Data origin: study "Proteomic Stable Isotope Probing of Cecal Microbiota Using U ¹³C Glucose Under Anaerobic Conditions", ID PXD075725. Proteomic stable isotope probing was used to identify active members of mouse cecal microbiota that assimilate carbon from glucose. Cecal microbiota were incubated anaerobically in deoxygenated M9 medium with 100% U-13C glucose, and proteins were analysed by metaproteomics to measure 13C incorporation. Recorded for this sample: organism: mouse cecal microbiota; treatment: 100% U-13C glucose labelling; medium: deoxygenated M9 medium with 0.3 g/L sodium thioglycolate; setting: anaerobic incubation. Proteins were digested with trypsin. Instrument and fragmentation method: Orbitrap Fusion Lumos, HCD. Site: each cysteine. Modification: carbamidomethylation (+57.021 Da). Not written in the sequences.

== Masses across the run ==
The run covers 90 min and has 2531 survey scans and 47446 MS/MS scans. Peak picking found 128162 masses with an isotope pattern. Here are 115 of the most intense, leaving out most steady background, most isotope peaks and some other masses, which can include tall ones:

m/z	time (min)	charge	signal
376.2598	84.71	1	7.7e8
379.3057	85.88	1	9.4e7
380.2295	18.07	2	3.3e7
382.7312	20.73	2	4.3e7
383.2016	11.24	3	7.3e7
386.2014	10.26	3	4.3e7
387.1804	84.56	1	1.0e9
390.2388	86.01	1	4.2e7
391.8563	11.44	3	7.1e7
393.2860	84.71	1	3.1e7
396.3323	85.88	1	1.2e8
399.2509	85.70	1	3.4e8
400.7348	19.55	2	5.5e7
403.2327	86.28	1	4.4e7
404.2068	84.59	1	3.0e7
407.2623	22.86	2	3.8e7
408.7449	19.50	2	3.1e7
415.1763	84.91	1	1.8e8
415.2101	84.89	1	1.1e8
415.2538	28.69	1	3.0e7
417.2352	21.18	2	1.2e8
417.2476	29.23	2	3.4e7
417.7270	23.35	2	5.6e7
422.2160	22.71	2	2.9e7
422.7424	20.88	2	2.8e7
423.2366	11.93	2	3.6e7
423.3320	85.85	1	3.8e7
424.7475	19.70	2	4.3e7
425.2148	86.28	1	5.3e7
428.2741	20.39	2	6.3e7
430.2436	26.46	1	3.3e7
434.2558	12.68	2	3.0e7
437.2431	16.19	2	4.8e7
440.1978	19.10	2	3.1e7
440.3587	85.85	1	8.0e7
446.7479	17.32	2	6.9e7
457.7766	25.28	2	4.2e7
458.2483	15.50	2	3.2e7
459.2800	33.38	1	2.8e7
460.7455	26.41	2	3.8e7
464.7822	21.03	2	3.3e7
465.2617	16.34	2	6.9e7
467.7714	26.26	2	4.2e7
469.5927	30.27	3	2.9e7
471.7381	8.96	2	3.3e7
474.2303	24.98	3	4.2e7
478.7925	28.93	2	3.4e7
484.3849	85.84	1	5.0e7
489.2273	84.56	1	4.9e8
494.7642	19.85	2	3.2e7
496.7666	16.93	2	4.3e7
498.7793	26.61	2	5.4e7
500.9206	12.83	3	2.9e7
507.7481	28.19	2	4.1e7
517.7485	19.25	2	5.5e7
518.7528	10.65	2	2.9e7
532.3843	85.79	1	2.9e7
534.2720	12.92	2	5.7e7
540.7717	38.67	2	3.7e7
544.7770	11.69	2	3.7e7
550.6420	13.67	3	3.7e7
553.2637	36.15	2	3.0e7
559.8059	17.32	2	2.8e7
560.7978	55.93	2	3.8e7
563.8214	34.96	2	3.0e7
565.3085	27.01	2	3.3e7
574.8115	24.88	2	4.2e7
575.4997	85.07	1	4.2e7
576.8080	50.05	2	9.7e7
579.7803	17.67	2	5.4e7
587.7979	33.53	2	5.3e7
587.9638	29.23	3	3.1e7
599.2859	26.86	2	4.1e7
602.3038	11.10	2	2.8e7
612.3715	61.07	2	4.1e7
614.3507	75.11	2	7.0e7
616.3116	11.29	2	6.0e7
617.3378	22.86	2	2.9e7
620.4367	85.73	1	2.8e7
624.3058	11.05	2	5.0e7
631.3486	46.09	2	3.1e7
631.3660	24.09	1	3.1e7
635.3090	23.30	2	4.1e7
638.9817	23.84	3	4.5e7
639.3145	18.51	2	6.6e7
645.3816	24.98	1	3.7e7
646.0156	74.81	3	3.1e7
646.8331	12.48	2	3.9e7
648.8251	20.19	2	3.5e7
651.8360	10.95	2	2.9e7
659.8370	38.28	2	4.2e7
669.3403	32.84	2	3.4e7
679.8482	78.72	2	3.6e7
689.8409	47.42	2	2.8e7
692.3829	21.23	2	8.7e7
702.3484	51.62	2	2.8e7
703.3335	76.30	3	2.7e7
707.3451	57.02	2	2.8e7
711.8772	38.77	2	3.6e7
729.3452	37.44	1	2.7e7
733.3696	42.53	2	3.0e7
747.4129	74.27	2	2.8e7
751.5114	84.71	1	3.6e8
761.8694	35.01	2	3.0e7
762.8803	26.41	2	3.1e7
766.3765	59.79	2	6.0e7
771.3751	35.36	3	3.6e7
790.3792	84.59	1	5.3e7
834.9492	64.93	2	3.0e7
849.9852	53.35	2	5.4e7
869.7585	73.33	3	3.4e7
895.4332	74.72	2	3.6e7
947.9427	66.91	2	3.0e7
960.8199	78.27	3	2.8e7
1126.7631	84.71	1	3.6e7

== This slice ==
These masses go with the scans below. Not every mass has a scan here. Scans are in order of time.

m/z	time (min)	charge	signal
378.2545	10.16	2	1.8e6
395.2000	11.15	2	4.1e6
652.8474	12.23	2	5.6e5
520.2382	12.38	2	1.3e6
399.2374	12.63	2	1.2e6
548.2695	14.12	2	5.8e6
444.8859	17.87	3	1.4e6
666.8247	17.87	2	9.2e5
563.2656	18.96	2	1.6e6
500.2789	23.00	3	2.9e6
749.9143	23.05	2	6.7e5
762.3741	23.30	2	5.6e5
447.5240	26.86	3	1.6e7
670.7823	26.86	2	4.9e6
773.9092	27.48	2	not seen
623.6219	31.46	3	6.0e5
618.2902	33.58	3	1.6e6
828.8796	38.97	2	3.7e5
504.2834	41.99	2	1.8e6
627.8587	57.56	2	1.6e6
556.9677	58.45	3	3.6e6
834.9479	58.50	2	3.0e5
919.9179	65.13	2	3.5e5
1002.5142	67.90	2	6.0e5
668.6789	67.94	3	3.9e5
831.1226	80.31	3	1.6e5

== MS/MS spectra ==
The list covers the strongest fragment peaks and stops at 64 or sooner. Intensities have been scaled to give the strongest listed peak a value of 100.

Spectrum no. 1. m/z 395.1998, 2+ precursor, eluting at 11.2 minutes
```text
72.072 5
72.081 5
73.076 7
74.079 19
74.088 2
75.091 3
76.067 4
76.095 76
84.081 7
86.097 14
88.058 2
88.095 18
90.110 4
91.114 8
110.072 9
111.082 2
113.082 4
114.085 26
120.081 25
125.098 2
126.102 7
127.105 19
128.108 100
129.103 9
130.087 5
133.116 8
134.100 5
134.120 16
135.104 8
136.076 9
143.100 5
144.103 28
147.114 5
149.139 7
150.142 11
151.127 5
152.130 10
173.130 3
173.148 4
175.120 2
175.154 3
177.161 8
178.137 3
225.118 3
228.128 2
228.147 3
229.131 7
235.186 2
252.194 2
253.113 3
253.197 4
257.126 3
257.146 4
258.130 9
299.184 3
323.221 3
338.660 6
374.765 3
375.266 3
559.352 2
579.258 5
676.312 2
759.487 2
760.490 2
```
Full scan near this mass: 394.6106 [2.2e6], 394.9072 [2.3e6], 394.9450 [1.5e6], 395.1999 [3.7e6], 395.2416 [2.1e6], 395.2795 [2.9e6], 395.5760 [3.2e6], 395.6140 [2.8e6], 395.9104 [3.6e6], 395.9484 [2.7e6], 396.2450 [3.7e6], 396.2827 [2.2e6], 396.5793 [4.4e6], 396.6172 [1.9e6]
What each peak is: 86.097 -> imm L/I, 175.120 -> y1, 338.660 -> y6++, 579.258 -> y5, 676.312 -> y6
Interpretation: LPSGEMR (prob. 0.85)

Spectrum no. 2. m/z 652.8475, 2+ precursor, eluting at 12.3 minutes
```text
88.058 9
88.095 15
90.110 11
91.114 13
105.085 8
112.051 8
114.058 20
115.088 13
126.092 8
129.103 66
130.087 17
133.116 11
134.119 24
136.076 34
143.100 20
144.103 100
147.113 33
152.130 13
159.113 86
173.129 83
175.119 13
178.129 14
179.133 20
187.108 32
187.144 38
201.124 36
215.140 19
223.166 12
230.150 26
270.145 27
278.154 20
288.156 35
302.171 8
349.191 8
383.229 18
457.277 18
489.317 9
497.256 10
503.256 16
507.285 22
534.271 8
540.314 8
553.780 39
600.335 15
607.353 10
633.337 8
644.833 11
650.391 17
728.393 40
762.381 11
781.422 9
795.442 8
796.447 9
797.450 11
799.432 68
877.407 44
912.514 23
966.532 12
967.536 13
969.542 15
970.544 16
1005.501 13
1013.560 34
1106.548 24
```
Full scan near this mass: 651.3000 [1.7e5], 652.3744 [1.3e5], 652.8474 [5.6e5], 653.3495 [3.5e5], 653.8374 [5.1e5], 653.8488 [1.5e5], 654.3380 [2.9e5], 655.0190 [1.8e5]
What each peak is: 129.103 -> y1-H2O, 130.087 -> y1-NH3, 147.113 -> y1, 278.154 -> y2, 349.191 -> y3, 534.271 -> y5, 633.337 -> y6, 762.381 -> y7, 877.407 -> y8
Interpretation: KVTVDEVNAAMK (prob. 0.90)

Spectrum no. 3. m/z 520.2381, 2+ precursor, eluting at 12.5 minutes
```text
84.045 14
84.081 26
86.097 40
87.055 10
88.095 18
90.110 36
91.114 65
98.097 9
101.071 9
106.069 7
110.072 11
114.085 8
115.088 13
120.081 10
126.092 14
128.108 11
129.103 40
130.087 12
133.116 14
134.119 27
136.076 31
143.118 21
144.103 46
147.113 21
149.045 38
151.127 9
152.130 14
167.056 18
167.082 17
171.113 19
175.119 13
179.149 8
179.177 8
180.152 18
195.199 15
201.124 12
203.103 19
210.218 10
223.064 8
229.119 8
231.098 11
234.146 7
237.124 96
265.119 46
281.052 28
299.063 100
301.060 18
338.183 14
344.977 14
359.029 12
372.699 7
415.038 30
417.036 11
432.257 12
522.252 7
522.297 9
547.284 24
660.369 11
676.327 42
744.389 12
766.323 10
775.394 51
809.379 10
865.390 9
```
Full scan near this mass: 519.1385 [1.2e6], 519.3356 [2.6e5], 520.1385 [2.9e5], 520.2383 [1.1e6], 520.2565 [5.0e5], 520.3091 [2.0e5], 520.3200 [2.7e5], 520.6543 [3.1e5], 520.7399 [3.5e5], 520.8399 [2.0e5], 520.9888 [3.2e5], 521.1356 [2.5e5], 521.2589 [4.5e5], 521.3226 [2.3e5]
What each peak is: 84.045 -> imm E-H2O, 86.097 -> imm L/I, 101.071 -> imm Q, 136.076 -> imm Y, 175.119 -> y1, 203.103 -> a2, 231.098 -> b2, 338.183 -> y2, 809.379 -> y6
Interpretation: TEQDIDYR (prob. 0.85)

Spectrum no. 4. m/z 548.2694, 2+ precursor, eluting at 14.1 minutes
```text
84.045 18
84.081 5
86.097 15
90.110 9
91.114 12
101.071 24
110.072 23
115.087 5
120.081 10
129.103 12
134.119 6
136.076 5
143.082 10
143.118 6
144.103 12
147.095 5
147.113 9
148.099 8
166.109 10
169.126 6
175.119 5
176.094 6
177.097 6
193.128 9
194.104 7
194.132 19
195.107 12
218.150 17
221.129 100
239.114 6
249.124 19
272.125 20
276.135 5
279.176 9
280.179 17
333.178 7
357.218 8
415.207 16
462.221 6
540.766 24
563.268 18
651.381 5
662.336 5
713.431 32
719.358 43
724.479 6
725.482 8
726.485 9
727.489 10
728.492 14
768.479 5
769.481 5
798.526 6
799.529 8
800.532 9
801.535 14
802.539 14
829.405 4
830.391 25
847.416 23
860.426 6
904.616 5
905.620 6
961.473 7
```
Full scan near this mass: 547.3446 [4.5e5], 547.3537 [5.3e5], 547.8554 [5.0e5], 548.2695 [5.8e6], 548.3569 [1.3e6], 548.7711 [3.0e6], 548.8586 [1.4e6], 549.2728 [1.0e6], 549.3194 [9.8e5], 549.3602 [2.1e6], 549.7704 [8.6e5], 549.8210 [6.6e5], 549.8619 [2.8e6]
What each peak is: 84.045 -> imm E-H2O, 84.081 -> imm K-NH3, 101.071 -> imm Q, 120.081 -> imm F, 129.103 -> y1-H2O, 147.113 -> y1, 218.150 -> y2, 221.129 -> a2, 249.124 -> b2, 333.178 -> y3, 415.207 -> y8-H2O++, 462.221 -> y4, 563.268 -> y5, 662.336 -> y6, 719.358 -> y7, 829.405 -> y8-H2O, 830.391 -> y8-NH3, 847.416 -> y8
Interpretation: TFQGVTEDAK (prob. 0.99)

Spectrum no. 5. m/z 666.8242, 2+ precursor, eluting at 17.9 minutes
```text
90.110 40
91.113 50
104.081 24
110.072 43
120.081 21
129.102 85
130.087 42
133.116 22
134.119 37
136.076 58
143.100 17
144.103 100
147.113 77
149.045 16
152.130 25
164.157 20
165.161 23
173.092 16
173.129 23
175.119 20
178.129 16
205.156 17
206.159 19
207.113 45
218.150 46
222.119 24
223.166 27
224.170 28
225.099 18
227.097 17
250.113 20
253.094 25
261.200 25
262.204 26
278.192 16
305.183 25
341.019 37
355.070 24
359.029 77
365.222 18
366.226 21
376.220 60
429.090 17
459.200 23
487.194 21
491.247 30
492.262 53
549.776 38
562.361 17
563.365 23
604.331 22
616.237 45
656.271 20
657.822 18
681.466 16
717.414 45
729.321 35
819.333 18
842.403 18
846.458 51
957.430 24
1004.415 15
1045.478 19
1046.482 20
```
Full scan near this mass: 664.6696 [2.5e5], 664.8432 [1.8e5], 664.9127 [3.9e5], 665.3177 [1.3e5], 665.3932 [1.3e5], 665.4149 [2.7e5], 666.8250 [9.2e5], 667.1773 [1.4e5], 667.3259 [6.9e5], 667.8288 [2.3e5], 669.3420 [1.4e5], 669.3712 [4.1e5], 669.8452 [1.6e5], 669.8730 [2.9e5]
What each peak is: 110.072 -> imm H, 129.102 -> y1-H2O, 130.087 -> y1-NH3, 136.076 -> imm Y, 147.113 -> y1, 207.113 -> a2, 218.150 -> y2, 225.099 -> int(DH-CO), 253.094 -> int(DH), 305.183 -> y3, 376.220 -> y4, 459.200 -> a4, 487.194 -> b4, 491.247 -> y5, 492.262 -> y9++, 549.776 -> y10++, 604.331 -> y6, 616.237 -> b5, 657.822 -> parent-H2O++, 717.414 -> y7, 729.321 -> b6, 842.403 -> b7, 846.458 -> y8, 957.430 -> b8
Interpretation: AYDHELIDASAK (prob. 0.99)

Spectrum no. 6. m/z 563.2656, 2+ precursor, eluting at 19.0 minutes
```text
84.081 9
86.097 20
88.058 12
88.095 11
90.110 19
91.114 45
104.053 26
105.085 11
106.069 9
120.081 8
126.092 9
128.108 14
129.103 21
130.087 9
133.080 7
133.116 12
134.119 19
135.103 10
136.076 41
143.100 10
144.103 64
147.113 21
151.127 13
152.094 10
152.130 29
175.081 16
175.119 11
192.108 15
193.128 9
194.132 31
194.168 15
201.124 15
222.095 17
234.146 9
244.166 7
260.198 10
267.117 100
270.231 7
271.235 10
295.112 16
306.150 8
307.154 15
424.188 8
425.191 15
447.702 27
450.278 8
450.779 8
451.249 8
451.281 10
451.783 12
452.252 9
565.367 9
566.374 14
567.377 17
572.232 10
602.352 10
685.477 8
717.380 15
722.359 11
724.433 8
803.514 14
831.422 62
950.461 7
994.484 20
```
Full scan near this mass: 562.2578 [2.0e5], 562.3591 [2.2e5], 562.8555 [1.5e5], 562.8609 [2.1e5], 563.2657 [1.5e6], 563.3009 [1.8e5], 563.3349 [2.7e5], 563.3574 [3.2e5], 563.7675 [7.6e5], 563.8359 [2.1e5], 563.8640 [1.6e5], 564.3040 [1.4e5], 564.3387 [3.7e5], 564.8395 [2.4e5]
What each peak is: 84.081 -> imm K-NH3, 86.097 -> imm L/I, 104.053 -> imm M, 129.103 -> y1-H2O, 130.087 -> y1-NH3, 136.076 -> imm Y, 147.113 -> y1, 260.198 -> y2, 267.117 -> a2, 295.112 -> b2, 602.352 -> y5, 717.380 -> y6, 831.422 -> y7, 994.484 -> y8
Interpretation: MYNDENVIK (prob. 0.99)

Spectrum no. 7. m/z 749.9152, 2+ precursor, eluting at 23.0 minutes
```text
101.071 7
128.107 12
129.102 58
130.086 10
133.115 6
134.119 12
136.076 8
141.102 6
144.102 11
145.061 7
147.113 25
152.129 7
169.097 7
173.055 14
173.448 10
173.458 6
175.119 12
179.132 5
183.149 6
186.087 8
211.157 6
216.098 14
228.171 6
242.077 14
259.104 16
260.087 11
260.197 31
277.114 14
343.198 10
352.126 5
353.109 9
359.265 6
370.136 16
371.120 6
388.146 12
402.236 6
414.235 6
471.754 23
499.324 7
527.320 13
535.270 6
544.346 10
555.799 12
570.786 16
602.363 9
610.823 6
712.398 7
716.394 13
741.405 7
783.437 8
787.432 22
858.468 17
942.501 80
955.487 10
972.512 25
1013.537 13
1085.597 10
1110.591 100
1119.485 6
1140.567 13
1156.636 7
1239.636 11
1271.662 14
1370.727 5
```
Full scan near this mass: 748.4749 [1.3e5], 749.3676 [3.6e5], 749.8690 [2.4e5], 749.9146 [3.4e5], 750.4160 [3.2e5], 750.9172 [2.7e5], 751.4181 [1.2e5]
What each peak is: 129.102 -> y1-H2O, 130.086 -> y1-NH3, 147.113 -> y1, 228.171 -> b2, 260.197 -> y2, 343.198 -> b3, 359.265 -> y3, 414.235 -> b4, 499.324 -> a5, 527.320 -> b5, 535.270 -> b11++, 544.346 -> y5, 570.786 -> b12++, 712.398 -> b7, 716.394 -> y7, 741.405 -> parent-NH3++, 783.437 -> b8, 787.432 -> y8, 858.468 -> y9, 955.487 -> b10, 972.512 -> y10, 1085.597 -> y11, 1140.567 -> b12, 1156.636 -> y12, 1239.636 -> b13, 1271.662 -> y13, 1370.727 -> y14
Interpretation: KVDALNAAGDNAVIK (prob. 0.99)

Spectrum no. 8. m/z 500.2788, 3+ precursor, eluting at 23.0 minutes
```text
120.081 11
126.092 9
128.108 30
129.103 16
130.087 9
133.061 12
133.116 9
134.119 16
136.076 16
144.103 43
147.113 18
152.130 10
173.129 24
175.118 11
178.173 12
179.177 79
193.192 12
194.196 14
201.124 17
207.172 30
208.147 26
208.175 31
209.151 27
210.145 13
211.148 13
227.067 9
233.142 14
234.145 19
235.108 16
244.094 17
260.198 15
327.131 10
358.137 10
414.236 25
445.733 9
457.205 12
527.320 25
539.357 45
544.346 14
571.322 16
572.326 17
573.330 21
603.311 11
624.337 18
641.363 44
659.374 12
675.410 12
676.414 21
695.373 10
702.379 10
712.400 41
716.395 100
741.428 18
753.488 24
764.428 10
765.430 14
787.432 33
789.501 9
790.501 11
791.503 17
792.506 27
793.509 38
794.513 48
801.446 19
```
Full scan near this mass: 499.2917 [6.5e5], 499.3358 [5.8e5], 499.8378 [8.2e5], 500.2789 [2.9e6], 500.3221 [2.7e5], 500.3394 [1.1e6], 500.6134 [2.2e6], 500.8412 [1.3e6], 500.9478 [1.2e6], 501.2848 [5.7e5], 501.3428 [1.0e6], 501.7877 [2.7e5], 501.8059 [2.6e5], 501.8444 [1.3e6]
Same neutral mass as scan 7, at another charge and at about the same time. The peaks in common include that scan's b4, b5, b7, y1, y2, y5, y7 and y8.
What each peak is: 129.103 -> y1-H2O, 130.087 -> y1-NH3, 147.113 -> y1, 244.094 -> int(AGD), 260.198 -> y2, 358.137 -> int(AGDN), 414.236 -> b4, 527.320 -> b5, 544.346 -> y5, 624.337 -> b6-NH3, 641.363 -> b6, 659.374 -> y6, 695.373 -> b7-NH3, 712.400 -> b7, 716.395 -> y7, 765.430 -> b8-H2O, 787.432 -> y8
Interpretation: KVDALNAAGDNAVIK (prob. 0.99)

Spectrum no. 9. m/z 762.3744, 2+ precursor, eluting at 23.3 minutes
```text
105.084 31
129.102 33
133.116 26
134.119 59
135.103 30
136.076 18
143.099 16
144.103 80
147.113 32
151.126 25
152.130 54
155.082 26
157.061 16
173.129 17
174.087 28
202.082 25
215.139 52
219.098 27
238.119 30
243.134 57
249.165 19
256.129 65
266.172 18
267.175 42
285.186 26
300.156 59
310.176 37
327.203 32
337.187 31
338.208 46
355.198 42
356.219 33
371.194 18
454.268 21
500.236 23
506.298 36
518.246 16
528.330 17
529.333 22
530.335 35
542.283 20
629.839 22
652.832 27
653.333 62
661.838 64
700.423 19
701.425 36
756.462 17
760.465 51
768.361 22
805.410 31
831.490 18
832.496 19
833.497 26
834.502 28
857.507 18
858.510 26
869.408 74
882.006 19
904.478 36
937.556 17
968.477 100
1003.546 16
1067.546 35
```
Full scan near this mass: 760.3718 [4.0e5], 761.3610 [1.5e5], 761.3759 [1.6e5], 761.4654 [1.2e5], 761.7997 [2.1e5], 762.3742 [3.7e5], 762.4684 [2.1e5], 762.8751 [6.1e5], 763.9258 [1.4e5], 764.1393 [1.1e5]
What each peak is: 129.102 -> y1-H2O, 136.076 -> imm Y, 147.113 -> y1, 174.087 -> a2, 202.082 -> b2, 238.119 -> int(PGT-H2O), 256.129 -> int(PGT), 310.176 -> y2, 355.198 -> int(PGTV), 454.268 -> int(PGTVV), 506.298 -> y4, 629.839 -> y12-CH4SO++, 652.832 -> y12-H2O++, 653.333 -> y5, 661.838 -> y12++, 768.361 -> y6, 805.410 -> y7-CH4SO, 869.408 -> y7, 904.478 -> y8-CH4SO, 968.477 -> y8, 1003.546 -> y9-CH4SO, 1067.546 -> y9
Interpretation: NSPGTVVTDM(+15.99)PVYK (prob. 0.99)

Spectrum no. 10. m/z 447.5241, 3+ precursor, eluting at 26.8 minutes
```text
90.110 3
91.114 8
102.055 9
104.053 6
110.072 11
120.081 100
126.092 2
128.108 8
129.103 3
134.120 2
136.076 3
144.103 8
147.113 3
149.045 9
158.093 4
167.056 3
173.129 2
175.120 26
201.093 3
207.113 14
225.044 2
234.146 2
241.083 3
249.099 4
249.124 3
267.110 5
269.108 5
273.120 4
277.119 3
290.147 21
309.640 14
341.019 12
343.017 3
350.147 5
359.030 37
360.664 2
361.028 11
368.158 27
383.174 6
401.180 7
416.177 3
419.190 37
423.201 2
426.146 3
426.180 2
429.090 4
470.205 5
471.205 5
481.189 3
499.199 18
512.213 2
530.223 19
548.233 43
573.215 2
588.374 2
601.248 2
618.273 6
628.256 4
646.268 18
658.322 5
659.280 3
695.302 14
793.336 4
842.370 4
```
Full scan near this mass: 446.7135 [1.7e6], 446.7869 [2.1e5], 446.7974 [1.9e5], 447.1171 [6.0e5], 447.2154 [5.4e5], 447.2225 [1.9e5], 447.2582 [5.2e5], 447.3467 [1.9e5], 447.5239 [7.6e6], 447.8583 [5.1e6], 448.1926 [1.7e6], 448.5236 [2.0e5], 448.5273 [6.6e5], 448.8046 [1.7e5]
What each peak is: 102.055 -> imm E, 104.053 -> imm M, 110.072 -> imm H, 120.081 -> imm F, 158.093 -> y1-NH3, 175.120 -> y1, 201.093 -> y3-H2O++, 249.099 -> int(EH-H2O), 249.124 -> int(FE-CO), 267.110 -> int(EH), 269.108 -> int(HM), 273.120 -> y2-NH3, 277.119 -> int(FE), 290.147 -> y2, 350.147 -> b3-H2O, 368.158 -> b3, 401.180 -> y3-H2O, 416.177 -> int(HMF), 419.190 -> y3, 471.205 -> a4, 481.189 -> b4-H2O, 499.199 -> b4, 530.223 -> y4-H2O, 548.233 -> y4, 618.273 -> a5, 628.256 -> b5-H2O, 646.268 -> b5, 695.302 -> y5, 793.336 -> b6, 842.370 -> y6
Interpretation: TEHMFFEEDR (prob. 0.99)

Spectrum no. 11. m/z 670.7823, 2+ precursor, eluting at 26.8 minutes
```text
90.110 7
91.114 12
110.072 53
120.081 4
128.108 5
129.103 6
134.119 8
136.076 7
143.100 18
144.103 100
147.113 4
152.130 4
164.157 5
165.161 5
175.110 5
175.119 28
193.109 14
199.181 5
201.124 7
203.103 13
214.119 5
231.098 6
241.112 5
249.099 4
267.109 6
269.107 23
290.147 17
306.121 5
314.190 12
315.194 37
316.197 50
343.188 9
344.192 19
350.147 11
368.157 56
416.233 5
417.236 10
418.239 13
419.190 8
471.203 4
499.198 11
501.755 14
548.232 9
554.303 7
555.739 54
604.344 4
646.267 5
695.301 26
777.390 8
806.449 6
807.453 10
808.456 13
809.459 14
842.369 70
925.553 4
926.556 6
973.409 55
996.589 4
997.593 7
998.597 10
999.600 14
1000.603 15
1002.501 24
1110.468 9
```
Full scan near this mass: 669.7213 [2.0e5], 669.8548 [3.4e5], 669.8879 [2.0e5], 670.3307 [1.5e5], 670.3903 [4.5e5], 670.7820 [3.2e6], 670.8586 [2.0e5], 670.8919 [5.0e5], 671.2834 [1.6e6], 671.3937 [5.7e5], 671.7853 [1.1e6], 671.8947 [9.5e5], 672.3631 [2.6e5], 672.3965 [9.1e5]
The same neutral mass as scan 10, at another charge and at about the same time. The peaks in common include that scan's b4, b5, y1, y2, y3, y4, y5 and y6.
What each peak is: 110.072 -> imm H, 120.081 -> imm F, 175.119 -> y1, 203.103 -> a2, 231.098 -> b2, 241.112 -> int(HM-CO), 249.099 -> int(EH-H2O), 267.109 -> int(EH), 269.107 -> int(HM), 290.147 -> y2, 350.147 -> b3-H2O, 368.157 -> b3, 419.190 -> y3, 471.203 -> a4, 499.198 -> b4, 548.232 -> y4, 555.739 -> y8++, 646.267 -> b5, 695.301 -> y5, 842.369 -> y6, 973.409 -> y7, 1110.468 -> y8
Interpretation: TEHMFFEEDR (prob. 0.99)

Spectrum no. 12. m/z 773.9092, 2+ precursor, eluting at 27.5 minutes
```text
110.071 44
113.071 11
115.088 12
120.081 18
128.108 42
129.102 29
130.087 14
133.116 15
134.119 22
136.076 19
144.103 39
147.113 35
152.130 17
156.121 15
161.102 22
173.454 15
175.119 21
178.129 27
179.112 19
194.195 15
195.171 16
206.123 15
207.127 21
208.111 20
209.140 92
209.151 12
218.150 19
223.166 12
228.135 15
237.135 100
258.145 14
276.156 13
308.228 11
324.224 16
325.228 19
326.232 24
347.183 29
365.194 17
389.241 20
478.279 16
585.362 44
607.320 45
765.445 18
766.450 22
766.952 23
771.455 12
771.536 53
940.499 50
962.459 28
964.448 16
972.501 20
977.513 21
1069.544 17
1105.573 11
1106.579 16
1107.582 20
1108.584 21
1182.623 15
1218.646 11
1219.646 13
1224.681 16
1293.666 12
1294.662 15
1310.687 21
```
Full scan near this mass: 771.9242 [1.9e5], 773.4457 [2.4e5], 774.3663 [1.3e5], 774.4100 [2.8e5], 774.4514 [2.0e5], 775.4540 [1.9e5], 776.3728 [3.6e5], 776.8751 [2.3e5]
What each peak is: 110.071 -> imm H, 129.102 -> y1-H2O, 130.087 -> y1-NH3, 147.113 -> y1, 209.140 -> a2, 228.135 -> int(VQ), 237.135 -> b2, 258.145 -> y2-H2O, 276.156 -> y2, 347.183 -> b3-H2O, 365.194 -> b3, 389.241 -> y3, 478.279 -> b4, 585.362 -> y5, 607.320 -> b5, 940.499 -> y8, 962.459 -> b8, 1069.544 -> y9, 1182.623 -> y10, 1293.666 -> y11-NH3, 1294.662 -> y11-NH3 isotope, 1310.687 -> y11
Interpretation: HVQIEPEEPVLEK (prob. 0.99)

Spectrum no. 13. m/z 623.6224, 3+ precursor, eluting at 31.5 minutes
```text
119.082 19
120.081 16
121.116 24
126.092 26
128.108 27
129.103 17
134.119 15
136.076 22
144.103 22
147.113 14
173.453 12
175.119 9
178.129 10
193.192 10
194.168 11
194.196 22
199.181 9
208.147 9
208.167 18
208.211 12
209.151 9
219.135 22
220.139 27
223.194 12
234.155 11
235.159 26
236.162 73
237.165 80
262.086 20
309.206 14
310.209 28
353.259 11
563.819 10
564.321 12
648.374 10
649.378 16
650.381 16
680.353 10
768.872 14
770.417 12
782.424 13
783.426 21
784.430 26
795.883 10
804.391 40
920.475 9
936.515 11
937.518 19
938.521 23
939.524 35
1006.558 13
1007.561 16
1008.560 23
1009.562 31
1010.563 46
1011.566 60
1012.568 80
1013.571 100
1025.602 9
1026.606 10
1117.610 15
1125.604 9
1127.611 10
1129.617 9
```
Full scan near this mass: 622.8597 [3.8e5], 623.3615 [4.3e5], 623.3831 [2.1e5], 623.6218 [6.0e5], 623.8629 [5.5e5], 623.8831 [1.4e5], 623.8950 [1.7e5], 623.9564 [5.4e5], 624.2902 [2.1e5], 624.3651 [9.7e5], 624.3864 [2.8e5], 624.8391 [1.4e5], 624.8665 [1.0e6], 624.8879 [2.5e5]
What each peak is: 129.103 -> y1-H2O, 136.076 -> imm Y, 147.113 -> y1, 262.086 -> b2, 768.872 -> y13++, 795.883 -> y14-NH3++, 804.391 -> y14++, 920.475 -> y8
Interpretation: TCAYTNHTIM(+15.99)AEALEK (prob. 0.90)

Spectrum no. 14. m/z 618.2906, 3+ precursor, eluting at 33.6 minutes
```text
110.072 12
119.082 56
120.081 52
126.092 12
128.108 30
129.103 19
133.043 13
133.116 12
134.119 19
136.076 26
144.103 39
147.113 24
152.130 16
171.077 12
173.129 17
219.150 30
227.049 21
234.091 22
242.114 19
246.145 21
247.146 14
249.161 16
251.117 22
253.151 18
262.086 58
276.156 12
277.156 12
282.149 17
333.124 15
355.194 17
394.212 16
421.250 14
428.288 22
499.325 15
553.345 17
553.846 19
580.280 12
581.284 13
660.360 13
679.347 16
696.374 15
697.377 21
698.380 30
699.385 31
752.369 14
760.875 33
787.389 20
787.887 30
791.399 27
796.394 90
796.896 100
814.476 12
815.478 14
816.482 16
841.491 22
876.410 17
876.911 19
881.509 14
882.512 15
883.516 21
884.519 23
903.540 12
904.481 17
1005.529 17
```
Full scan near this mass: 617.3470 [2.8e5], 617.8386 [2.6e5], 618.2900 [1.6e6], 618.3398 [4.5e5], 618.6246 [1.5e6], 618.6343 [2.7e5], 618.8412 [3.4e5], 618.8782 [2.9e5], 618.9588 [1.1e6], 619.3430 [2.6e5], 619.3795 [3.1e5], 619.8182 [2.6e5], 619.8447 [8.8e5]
Compared with scan 13, the neutral mass is about 16.00 Da lighter. Recurring here: that scan's b2 and y1. Shifted by that mass, divided by the ion's charge: scan 13's y8 to 904.481, y13++ to 760.875, y14++ to 796.394.
What each peak is: 110.072 -> imm H, 129.103 -> y1-H2O, 133.043 -> imm C(cam), 136.076 -> imm Y, 147.113 -> y1, 234.091 -> a2, 262.086 -> b2, 276.156 -> y2, 333.124 -> b3, 660.360 -> y6, 679.347 -> y12++, 752.369 -> y13-NH3++, 760.875 -> y13++, 787.389 -> y14-H2O++, 787.887 -> y14-NH3++, 791.399 -> y7, 796.394 -> y14++, 796.896 -> y14++ isotope, 876.410 -> y15++, 876.911 -> y15++ isotope, 904.481 -> y8, 1005.529 -> y9
Interpretation: TCAYTNHTIMAEALEK (prob. 0.99)

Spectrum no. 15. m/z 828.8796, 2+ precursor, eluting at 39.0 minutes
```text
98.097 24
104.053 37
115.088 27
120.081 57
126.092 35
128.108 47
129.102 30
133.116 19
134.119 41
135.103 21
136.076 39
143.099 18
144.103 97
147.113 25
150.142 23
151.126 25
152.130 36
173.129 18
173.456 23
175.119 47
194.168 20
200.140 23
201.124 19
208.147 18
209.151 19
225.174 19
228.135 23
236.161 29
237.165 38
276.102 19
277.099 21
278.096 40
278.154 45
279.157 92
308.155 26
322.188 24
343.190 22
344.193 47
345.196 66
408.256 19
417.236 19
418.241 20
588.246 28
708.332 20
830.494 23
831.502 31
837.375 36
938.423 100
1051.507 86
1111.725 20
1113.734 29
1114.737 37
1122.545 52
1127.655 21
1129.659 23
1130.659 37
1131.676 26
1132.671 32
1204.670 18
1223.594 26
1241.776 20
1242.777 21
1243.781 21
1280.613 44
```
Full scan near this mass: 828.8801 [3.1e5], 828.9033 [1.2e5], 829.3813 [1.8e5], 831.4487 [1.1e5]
What each peak is: 104.053 -> imm M, 120.081 -> imm F, 175.119 -> y1, 276.102 -> b3, 322.188 -> y2, 588.246 -> b7-H2O, 708.332 -> y5, 837.375 -> y6, 938.423 -> y7, 1051.507 -> y8, 1122.545 -> y9, 1223.594 -> y10, 1280.613 -> y11
Interpretation: AGM(+15.99)TGTALTEEQEFR (prob. 0.99)

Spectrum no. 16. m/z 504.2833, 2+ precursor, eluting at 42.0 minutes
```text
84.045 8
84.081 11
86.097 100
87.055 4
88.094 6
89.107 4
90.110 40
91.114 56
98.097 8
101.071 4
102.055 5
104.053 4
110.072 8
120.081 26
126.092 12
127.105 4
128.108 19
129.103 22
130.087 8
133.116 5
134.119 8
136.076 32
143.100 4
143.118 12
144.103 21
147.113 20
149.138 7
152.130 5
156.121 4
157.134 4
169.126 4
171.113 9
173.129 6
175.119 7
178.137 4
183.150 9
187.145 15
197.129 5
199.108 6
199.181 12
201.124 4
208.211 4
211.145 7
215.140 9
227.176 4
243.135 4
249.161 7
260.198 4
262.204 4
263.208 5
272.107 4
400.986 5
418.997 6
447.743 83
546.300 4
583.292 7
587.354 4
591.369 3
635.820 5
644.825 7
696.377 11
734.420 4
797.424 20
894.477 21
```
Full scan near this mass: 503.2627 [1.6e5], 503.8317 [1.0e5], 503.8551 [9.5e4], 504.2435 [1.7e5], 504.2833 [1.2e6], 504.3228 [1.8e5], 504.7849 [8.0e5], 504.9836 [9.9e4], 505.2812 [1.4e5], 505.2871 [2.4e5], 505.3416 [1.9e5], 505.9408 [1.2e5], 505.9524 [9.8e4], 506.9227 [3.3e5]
What each peak is: 84.081 -> imm K-NH3, 86.097 -> imm L/I, 129.103 -> y1-H2O, 130.087 -> y1-NH3, 136.076 -> imm Y, 147.113 -> y1, 171.113 -> int(PT-CO), 183.150 -> a2, 187.145 -> int(TL-CO), 197.129 -> int(TL-H2O), 199.108 -> int(PT), 211.145 -> b2, 215.140 -> int(TL), 260.198 -> y2, 447.743 -> y7++, 583.292 -> y4, 696.377 -> y5, 797.424 -> y6, 894.477 -> y7
Interpretation: IPTLCYLK (prob. 0.99)

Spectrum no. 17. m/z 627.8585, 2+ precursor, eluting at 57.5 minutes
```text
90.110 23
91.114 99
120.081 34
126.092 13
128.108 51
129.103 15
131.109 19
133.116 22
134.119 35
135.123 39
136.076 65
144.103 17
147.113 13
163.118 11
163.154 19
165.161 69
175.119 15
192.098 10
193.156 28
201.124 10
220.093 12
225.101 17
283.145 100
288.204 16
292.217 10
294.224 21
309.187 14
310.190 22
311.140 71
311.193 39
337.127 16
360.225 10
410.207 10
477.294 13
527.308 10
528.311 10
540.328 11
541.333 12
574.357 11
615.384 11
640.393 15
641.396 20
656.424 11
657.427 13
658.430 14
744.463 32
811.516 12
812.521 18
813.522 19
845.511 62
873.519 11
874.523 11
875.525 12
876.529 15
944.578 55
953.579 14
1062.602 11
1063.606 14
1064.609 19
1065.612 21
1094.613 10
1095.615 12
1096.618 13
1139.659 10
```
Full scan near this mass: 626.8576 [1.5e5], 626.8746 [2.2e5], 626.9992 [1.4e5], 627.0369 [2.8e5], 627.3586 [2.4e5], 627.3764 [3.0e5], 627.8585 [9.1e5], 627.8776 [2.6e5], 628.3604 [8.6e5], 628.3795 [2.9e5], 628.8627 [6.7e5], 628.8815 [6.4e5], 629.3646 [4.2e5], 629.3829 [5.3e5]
What each peak is: 120.081 -> imm F, 129.103 -> y1-H2O, 136.076 -> imm Y, 147.113 -> y1, 283.145 -> a2, 311.140 -> b2, 360.225 -> y4, 410.207 -> b3, 574.357 -> y6, 744.463 -> y8, 845.511 -> y9, 944.578 -> y10
Interpretation: YFVTGLTLGGVK (prob. 0.98)

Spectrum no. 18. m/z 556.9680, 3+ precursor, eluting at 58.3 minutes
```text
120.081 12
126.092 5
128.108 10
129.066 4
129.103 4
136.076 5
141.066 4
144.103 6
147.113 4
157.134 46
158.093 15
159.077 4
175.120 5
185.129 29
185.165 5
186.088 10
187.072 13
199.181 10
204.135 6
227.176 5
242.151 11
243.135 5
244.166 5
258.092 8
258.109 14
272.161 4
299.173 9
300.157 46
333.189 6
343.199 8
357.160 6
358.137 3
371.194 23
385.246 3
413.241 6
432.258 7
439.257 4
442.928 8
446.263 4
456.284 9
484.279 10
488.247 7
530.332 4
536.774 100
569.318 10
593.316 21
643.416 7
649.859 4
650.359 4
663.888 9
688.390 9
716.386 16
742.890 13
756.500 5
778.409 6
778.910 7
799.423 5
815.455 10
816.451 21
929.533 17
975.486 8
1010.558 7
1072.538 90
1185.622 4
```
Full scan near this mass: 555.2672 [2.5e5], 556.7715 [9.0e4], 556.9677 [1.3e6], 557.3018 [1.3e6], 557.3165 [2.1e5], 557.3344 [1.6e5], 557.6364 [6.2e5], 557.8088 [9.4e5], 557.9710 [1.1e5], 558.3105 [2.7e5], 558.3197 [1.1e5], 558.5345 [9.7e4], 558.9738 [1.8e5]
What each peak is: 120.081 -> imm F, 129.066 -> int(AG), 141.066 -> int(SA-H2O), 157.134 -> a2, 158.093 -> y1-NH3, 159.077 -> int(SA), 175.120 -> y1, 185.129 -> b2, 187.072 -> int(GE), 199.181 -> int(LL-CO), 227.176 -> int(LL), 242.151 -> b3, 243.135 -> int(EL), 258.092 -> int(PC), 258.109 -> int(AGE), 300.157 -> int(GEL), 333.189 -> y3, 343.199 -> a4, 357.160 -> int(PCV), 371.194 -> b4, 413.241 -> int(GELL), 432.258 -> y4, 456.284 -> a5, 484.279 -> b5, 488.247 -> y8++, 536.774 -> y9++, 569.318 -> y5, 593.316 -> y10++, 649.859 -> y11++, 650.359 -> y11++ isotope, 716.386 -> y6, 742.890 -> y13++, 778.409 -> y14++, 778.910 -> y14++ isotope, 815.455 -> y7, 975.486 -> y8, 1072.538 -> y9, 1185.622 -> y10
Interpretation: IAGELLPCVFHVSAR (prob. 0.99)

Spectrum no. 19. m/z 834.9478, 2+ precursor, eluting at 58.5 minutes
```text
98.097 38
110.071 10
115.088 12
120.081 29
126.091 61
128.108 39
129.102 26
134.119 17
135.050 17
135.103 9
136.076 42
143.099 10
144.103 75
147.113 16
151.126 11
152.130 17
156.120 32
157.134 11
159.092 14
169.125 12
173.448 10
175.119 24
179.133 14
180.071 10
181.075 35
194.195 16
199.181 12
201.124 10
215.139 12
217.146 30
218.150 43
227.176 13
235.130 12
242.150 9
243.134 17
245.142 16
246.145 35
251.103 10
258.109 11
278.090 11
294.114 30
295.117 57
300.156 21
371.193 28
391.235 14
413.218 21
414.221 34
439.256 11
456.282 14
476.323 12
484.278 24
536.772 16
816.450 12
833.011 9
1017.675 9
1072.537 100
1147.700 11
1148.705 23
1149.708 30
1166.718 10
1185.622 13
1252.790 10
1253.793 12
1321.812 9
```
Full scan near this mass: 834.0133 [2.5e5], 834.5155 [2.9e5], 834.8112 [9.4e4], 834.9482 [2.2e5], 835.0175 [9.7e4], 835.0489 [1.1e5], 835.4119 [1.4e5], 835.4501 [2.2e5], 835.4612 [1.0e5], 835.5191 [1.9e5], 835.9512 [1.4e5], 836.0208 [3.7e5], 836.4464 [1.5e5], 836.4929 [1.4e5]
Same neutral mass as scan 18, at another charge and at about the same time. Shared peaks include scan 18's b3, b4, b5, y1, y9, y9++ and y10.
What each peak is: 110.071 -> imm H, 120.081 -> imm F, 157.134 -> a2, 175.119 -> y1, 242.150 -> b3, 371.193 -> b4, 456.282 -> a5, 484.278 -> b5, 536.772 -> y9++, 1072.537 -> y9, 1185.622 -> y10
Interpretation: IAGELLPCVFHVSAR (prob. 0.90)

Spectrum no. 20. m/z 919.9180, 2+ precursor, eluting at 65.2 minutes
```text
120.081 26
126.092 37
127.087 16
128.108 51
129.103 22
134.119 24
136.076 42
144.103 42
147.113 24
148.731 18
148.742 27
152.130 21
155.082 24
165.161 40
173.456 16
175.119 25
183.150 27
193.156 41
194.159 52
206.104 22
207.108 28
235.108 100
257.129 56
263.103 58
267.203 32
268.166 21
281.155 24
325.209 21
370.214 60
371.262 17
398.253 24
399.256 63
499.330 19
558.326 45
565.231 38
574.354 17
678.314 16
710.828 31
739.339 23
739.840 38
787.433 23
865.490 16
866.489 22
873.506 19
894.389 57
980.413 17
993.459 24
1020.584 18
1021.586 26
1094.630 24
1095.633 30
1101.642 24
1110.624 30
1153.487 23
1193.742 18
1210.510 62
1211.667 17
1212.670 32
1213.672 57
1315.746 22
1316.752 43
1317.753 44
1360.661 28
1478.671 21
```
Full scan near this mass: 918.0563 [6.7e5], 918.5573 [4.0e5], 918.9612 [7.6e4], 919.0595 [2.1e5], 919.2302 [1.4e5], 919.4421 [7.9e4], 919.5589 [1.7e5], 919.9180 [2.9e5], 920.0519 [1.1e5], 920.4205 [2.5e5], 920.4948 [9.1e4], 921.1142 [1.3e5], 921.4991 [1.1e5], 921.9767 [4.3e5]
What each peak is: nothing assigned
Interpretation: unknown

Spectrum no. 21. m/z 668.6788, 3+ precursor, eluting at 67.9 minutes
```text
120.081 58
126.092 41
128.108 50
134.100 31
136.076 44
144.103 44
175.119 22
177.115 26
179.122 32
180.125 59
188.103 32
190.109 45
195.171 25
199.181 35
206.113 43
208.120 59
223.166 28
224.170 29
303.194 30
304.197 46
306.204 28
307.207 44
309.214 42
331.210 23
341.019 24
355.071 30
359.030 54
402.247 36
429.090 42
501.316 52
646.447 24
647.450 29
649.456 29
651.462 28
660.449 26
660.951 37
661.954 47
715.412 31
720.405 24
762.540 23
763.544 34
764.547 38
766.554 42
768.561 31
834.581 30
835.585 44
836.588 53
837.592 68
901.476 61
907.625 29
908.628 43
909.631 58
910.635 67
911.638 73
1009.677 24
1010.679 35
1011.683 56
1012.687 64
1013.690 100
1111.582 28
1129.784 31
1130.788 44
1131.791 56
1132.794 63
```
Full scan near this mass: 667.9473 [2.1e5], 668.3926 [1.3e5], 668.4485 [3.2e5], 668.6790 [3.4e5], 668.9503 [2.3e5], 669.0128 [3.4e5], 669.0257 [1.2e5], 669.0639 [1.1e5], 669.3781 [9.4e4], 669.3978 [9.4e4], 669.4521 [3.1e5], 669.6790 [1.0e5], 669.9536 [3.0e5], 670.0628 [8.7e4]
What each peak is: 120.081 -> imm F, 175.119 -> y1, 331.210 -> y3, 402.247 -> y4, 501.316 -> y5, 715.412 -> y7, 901.476 -> y9
Interpretation: LMGEFLVNAQGEDVVAGVR (prob. 0.90)

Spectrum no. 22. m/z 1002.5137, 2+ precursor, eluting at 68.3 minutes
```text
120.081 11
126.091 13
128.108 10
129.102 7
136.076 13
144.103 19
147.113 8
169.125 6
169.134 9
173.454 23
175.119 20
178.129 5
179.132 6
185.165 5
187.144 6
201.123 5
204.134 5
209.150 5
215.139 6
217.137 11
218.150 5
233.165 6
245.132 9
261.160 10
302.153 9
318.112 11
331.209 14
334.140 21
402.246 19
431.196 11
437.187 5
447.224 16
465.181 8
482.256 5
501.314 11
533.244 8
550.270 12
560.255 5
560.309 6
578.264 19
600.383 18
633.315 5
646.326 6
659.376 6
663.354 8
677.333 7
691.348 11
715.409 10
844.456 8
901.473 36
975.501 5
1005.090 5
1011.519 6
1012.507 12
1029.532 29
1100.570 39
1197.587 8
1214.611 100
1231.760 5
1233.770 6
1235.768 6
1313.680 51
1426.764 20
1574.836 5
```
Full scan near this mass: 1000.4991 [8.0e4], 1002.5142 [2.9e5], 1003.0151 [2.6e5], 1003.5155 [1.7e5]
Same neutral mass as scan 21, at another charge and at about the same time. Recurring here: scan 21's y1, y3, y4, y5, y7 and y9.
What each peak is: 120.081 -> imm F, 175.119 -> y1, 217.137 -> a2, 233.165 -> int(FL-CO), 245.132 -> b2, 261.160 -> int(FL), 302.153 -> b3, 318.112 -> int(MGE), 331.209 -> y3, 334.140 -> int(GEF), 402.246 -> y4, 431.196 -> b4, 447.224 -> int(GEFL), 465.181 -> int(MGEF), 501.314 -> y5, 550.270 -> a5, 560.255 -> b5-H2O, 578.264 -> b5, 600.383 -> y6, 663.354 -> a6, 691.348 -> b6, 715.409 -> y7, 844.456 -> y8, 901.473 -> y9, 975.501 -> b9, 1011.519 -> y10-H2O, 1012.507 -> y10-NH3, 1029.532 -> y10, 1100.570 -> y11, 1197.587 -> y12-NH3, 1214.611 -> y12, 1313.680 -> y13, 1426.764 -> y14
Interpretation: LMGEFLVNAQGEDVVAGVR (prob. 0.99)

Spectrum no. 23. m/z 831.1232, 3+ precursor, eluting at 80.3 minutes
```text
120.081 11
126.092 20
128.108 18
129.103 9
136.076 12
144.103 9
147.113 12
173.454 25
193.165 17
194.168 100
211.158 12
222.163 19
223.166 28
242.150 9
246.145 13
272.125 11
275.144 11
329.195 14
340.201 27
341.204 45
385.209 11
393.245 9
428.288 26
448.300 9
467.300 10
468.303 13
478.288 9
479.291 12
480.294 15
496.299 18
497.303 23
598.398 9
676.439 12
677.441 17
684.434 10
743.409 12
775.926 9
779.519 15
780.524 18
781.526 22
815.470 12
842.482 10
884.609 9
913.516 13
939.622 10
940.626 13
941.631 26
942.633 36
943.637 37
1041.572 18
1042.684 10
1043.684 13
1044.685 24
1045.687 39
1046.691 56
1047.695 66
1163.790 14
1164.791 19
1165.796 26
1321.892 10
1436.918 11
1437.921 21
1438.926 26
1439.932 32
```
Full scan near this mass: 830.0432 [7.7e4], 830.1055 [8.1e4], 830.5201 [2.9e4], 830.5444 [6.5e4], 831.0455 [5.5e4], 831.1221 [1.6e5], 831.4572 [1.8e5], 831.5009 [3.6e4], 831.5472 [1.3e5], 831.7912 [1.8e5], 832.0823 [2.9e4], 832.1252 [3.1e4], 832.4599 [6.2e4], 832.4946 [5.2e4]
What each peak is: 129.103 -> y1-H2O, 147.113 -> y1, 272.125 -> b3, 385.209 -> b4, 428.288 -> y4, 743.409 -> y6, 842.482 -> y7, 913.516 -> y8, 1041.572 -> y9
Interpretation: EAALIDGANILQQIQAVEWPAIK (prob. 0.90)

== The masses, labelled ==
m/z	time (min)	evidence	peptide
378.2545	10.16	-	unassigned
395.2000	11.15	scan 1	LPSGEMR
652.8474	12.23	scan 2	KVTVDEVNAAMK
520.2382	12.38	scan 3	TEQDIDYR
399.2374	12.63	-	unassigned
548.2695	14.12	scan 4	TFQGVTEDAK
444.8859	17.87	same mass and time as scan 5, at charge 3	AYDHELIDASAK
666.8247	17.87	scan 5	AYDHELIDASAK
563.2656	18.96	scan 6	MYNDENVIK
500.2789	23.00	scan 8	KVDALNAAGDNAVIK
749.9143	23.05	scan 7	KVDALNAAGDNAVIK
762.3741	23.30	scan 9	NSPGTVVTDM(+15.99)PVYK
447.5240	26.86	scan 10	TEHMFFEEDR
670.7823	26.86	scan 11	TEHMFFEEDR
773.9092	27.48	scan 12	HVQIEPEEPVLEK
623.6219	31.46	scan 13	TCAYTNHTIM(+15.99)AEALEK
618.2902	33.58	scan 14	TCAYTNHTIMAEALEK
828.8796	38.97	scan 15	AGM(+15.99)TGTALTEEQEFR
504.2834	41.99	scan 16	IPTLCYLK
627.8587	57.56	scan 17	YFVTGLTLGGVK
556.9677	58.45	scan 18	IAGELLPCVFHVSAR
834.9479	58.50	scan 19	IAGELLPCVFHVSAR
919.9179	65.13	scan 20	unassigned
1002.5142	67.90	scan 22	LMGEFLVNAQGEDVVAGVR
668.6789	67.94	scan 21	LMGEFLVNAQGEDVVAGVR
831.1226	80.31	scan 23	EAALIDGANILQQIQAVEWPAIK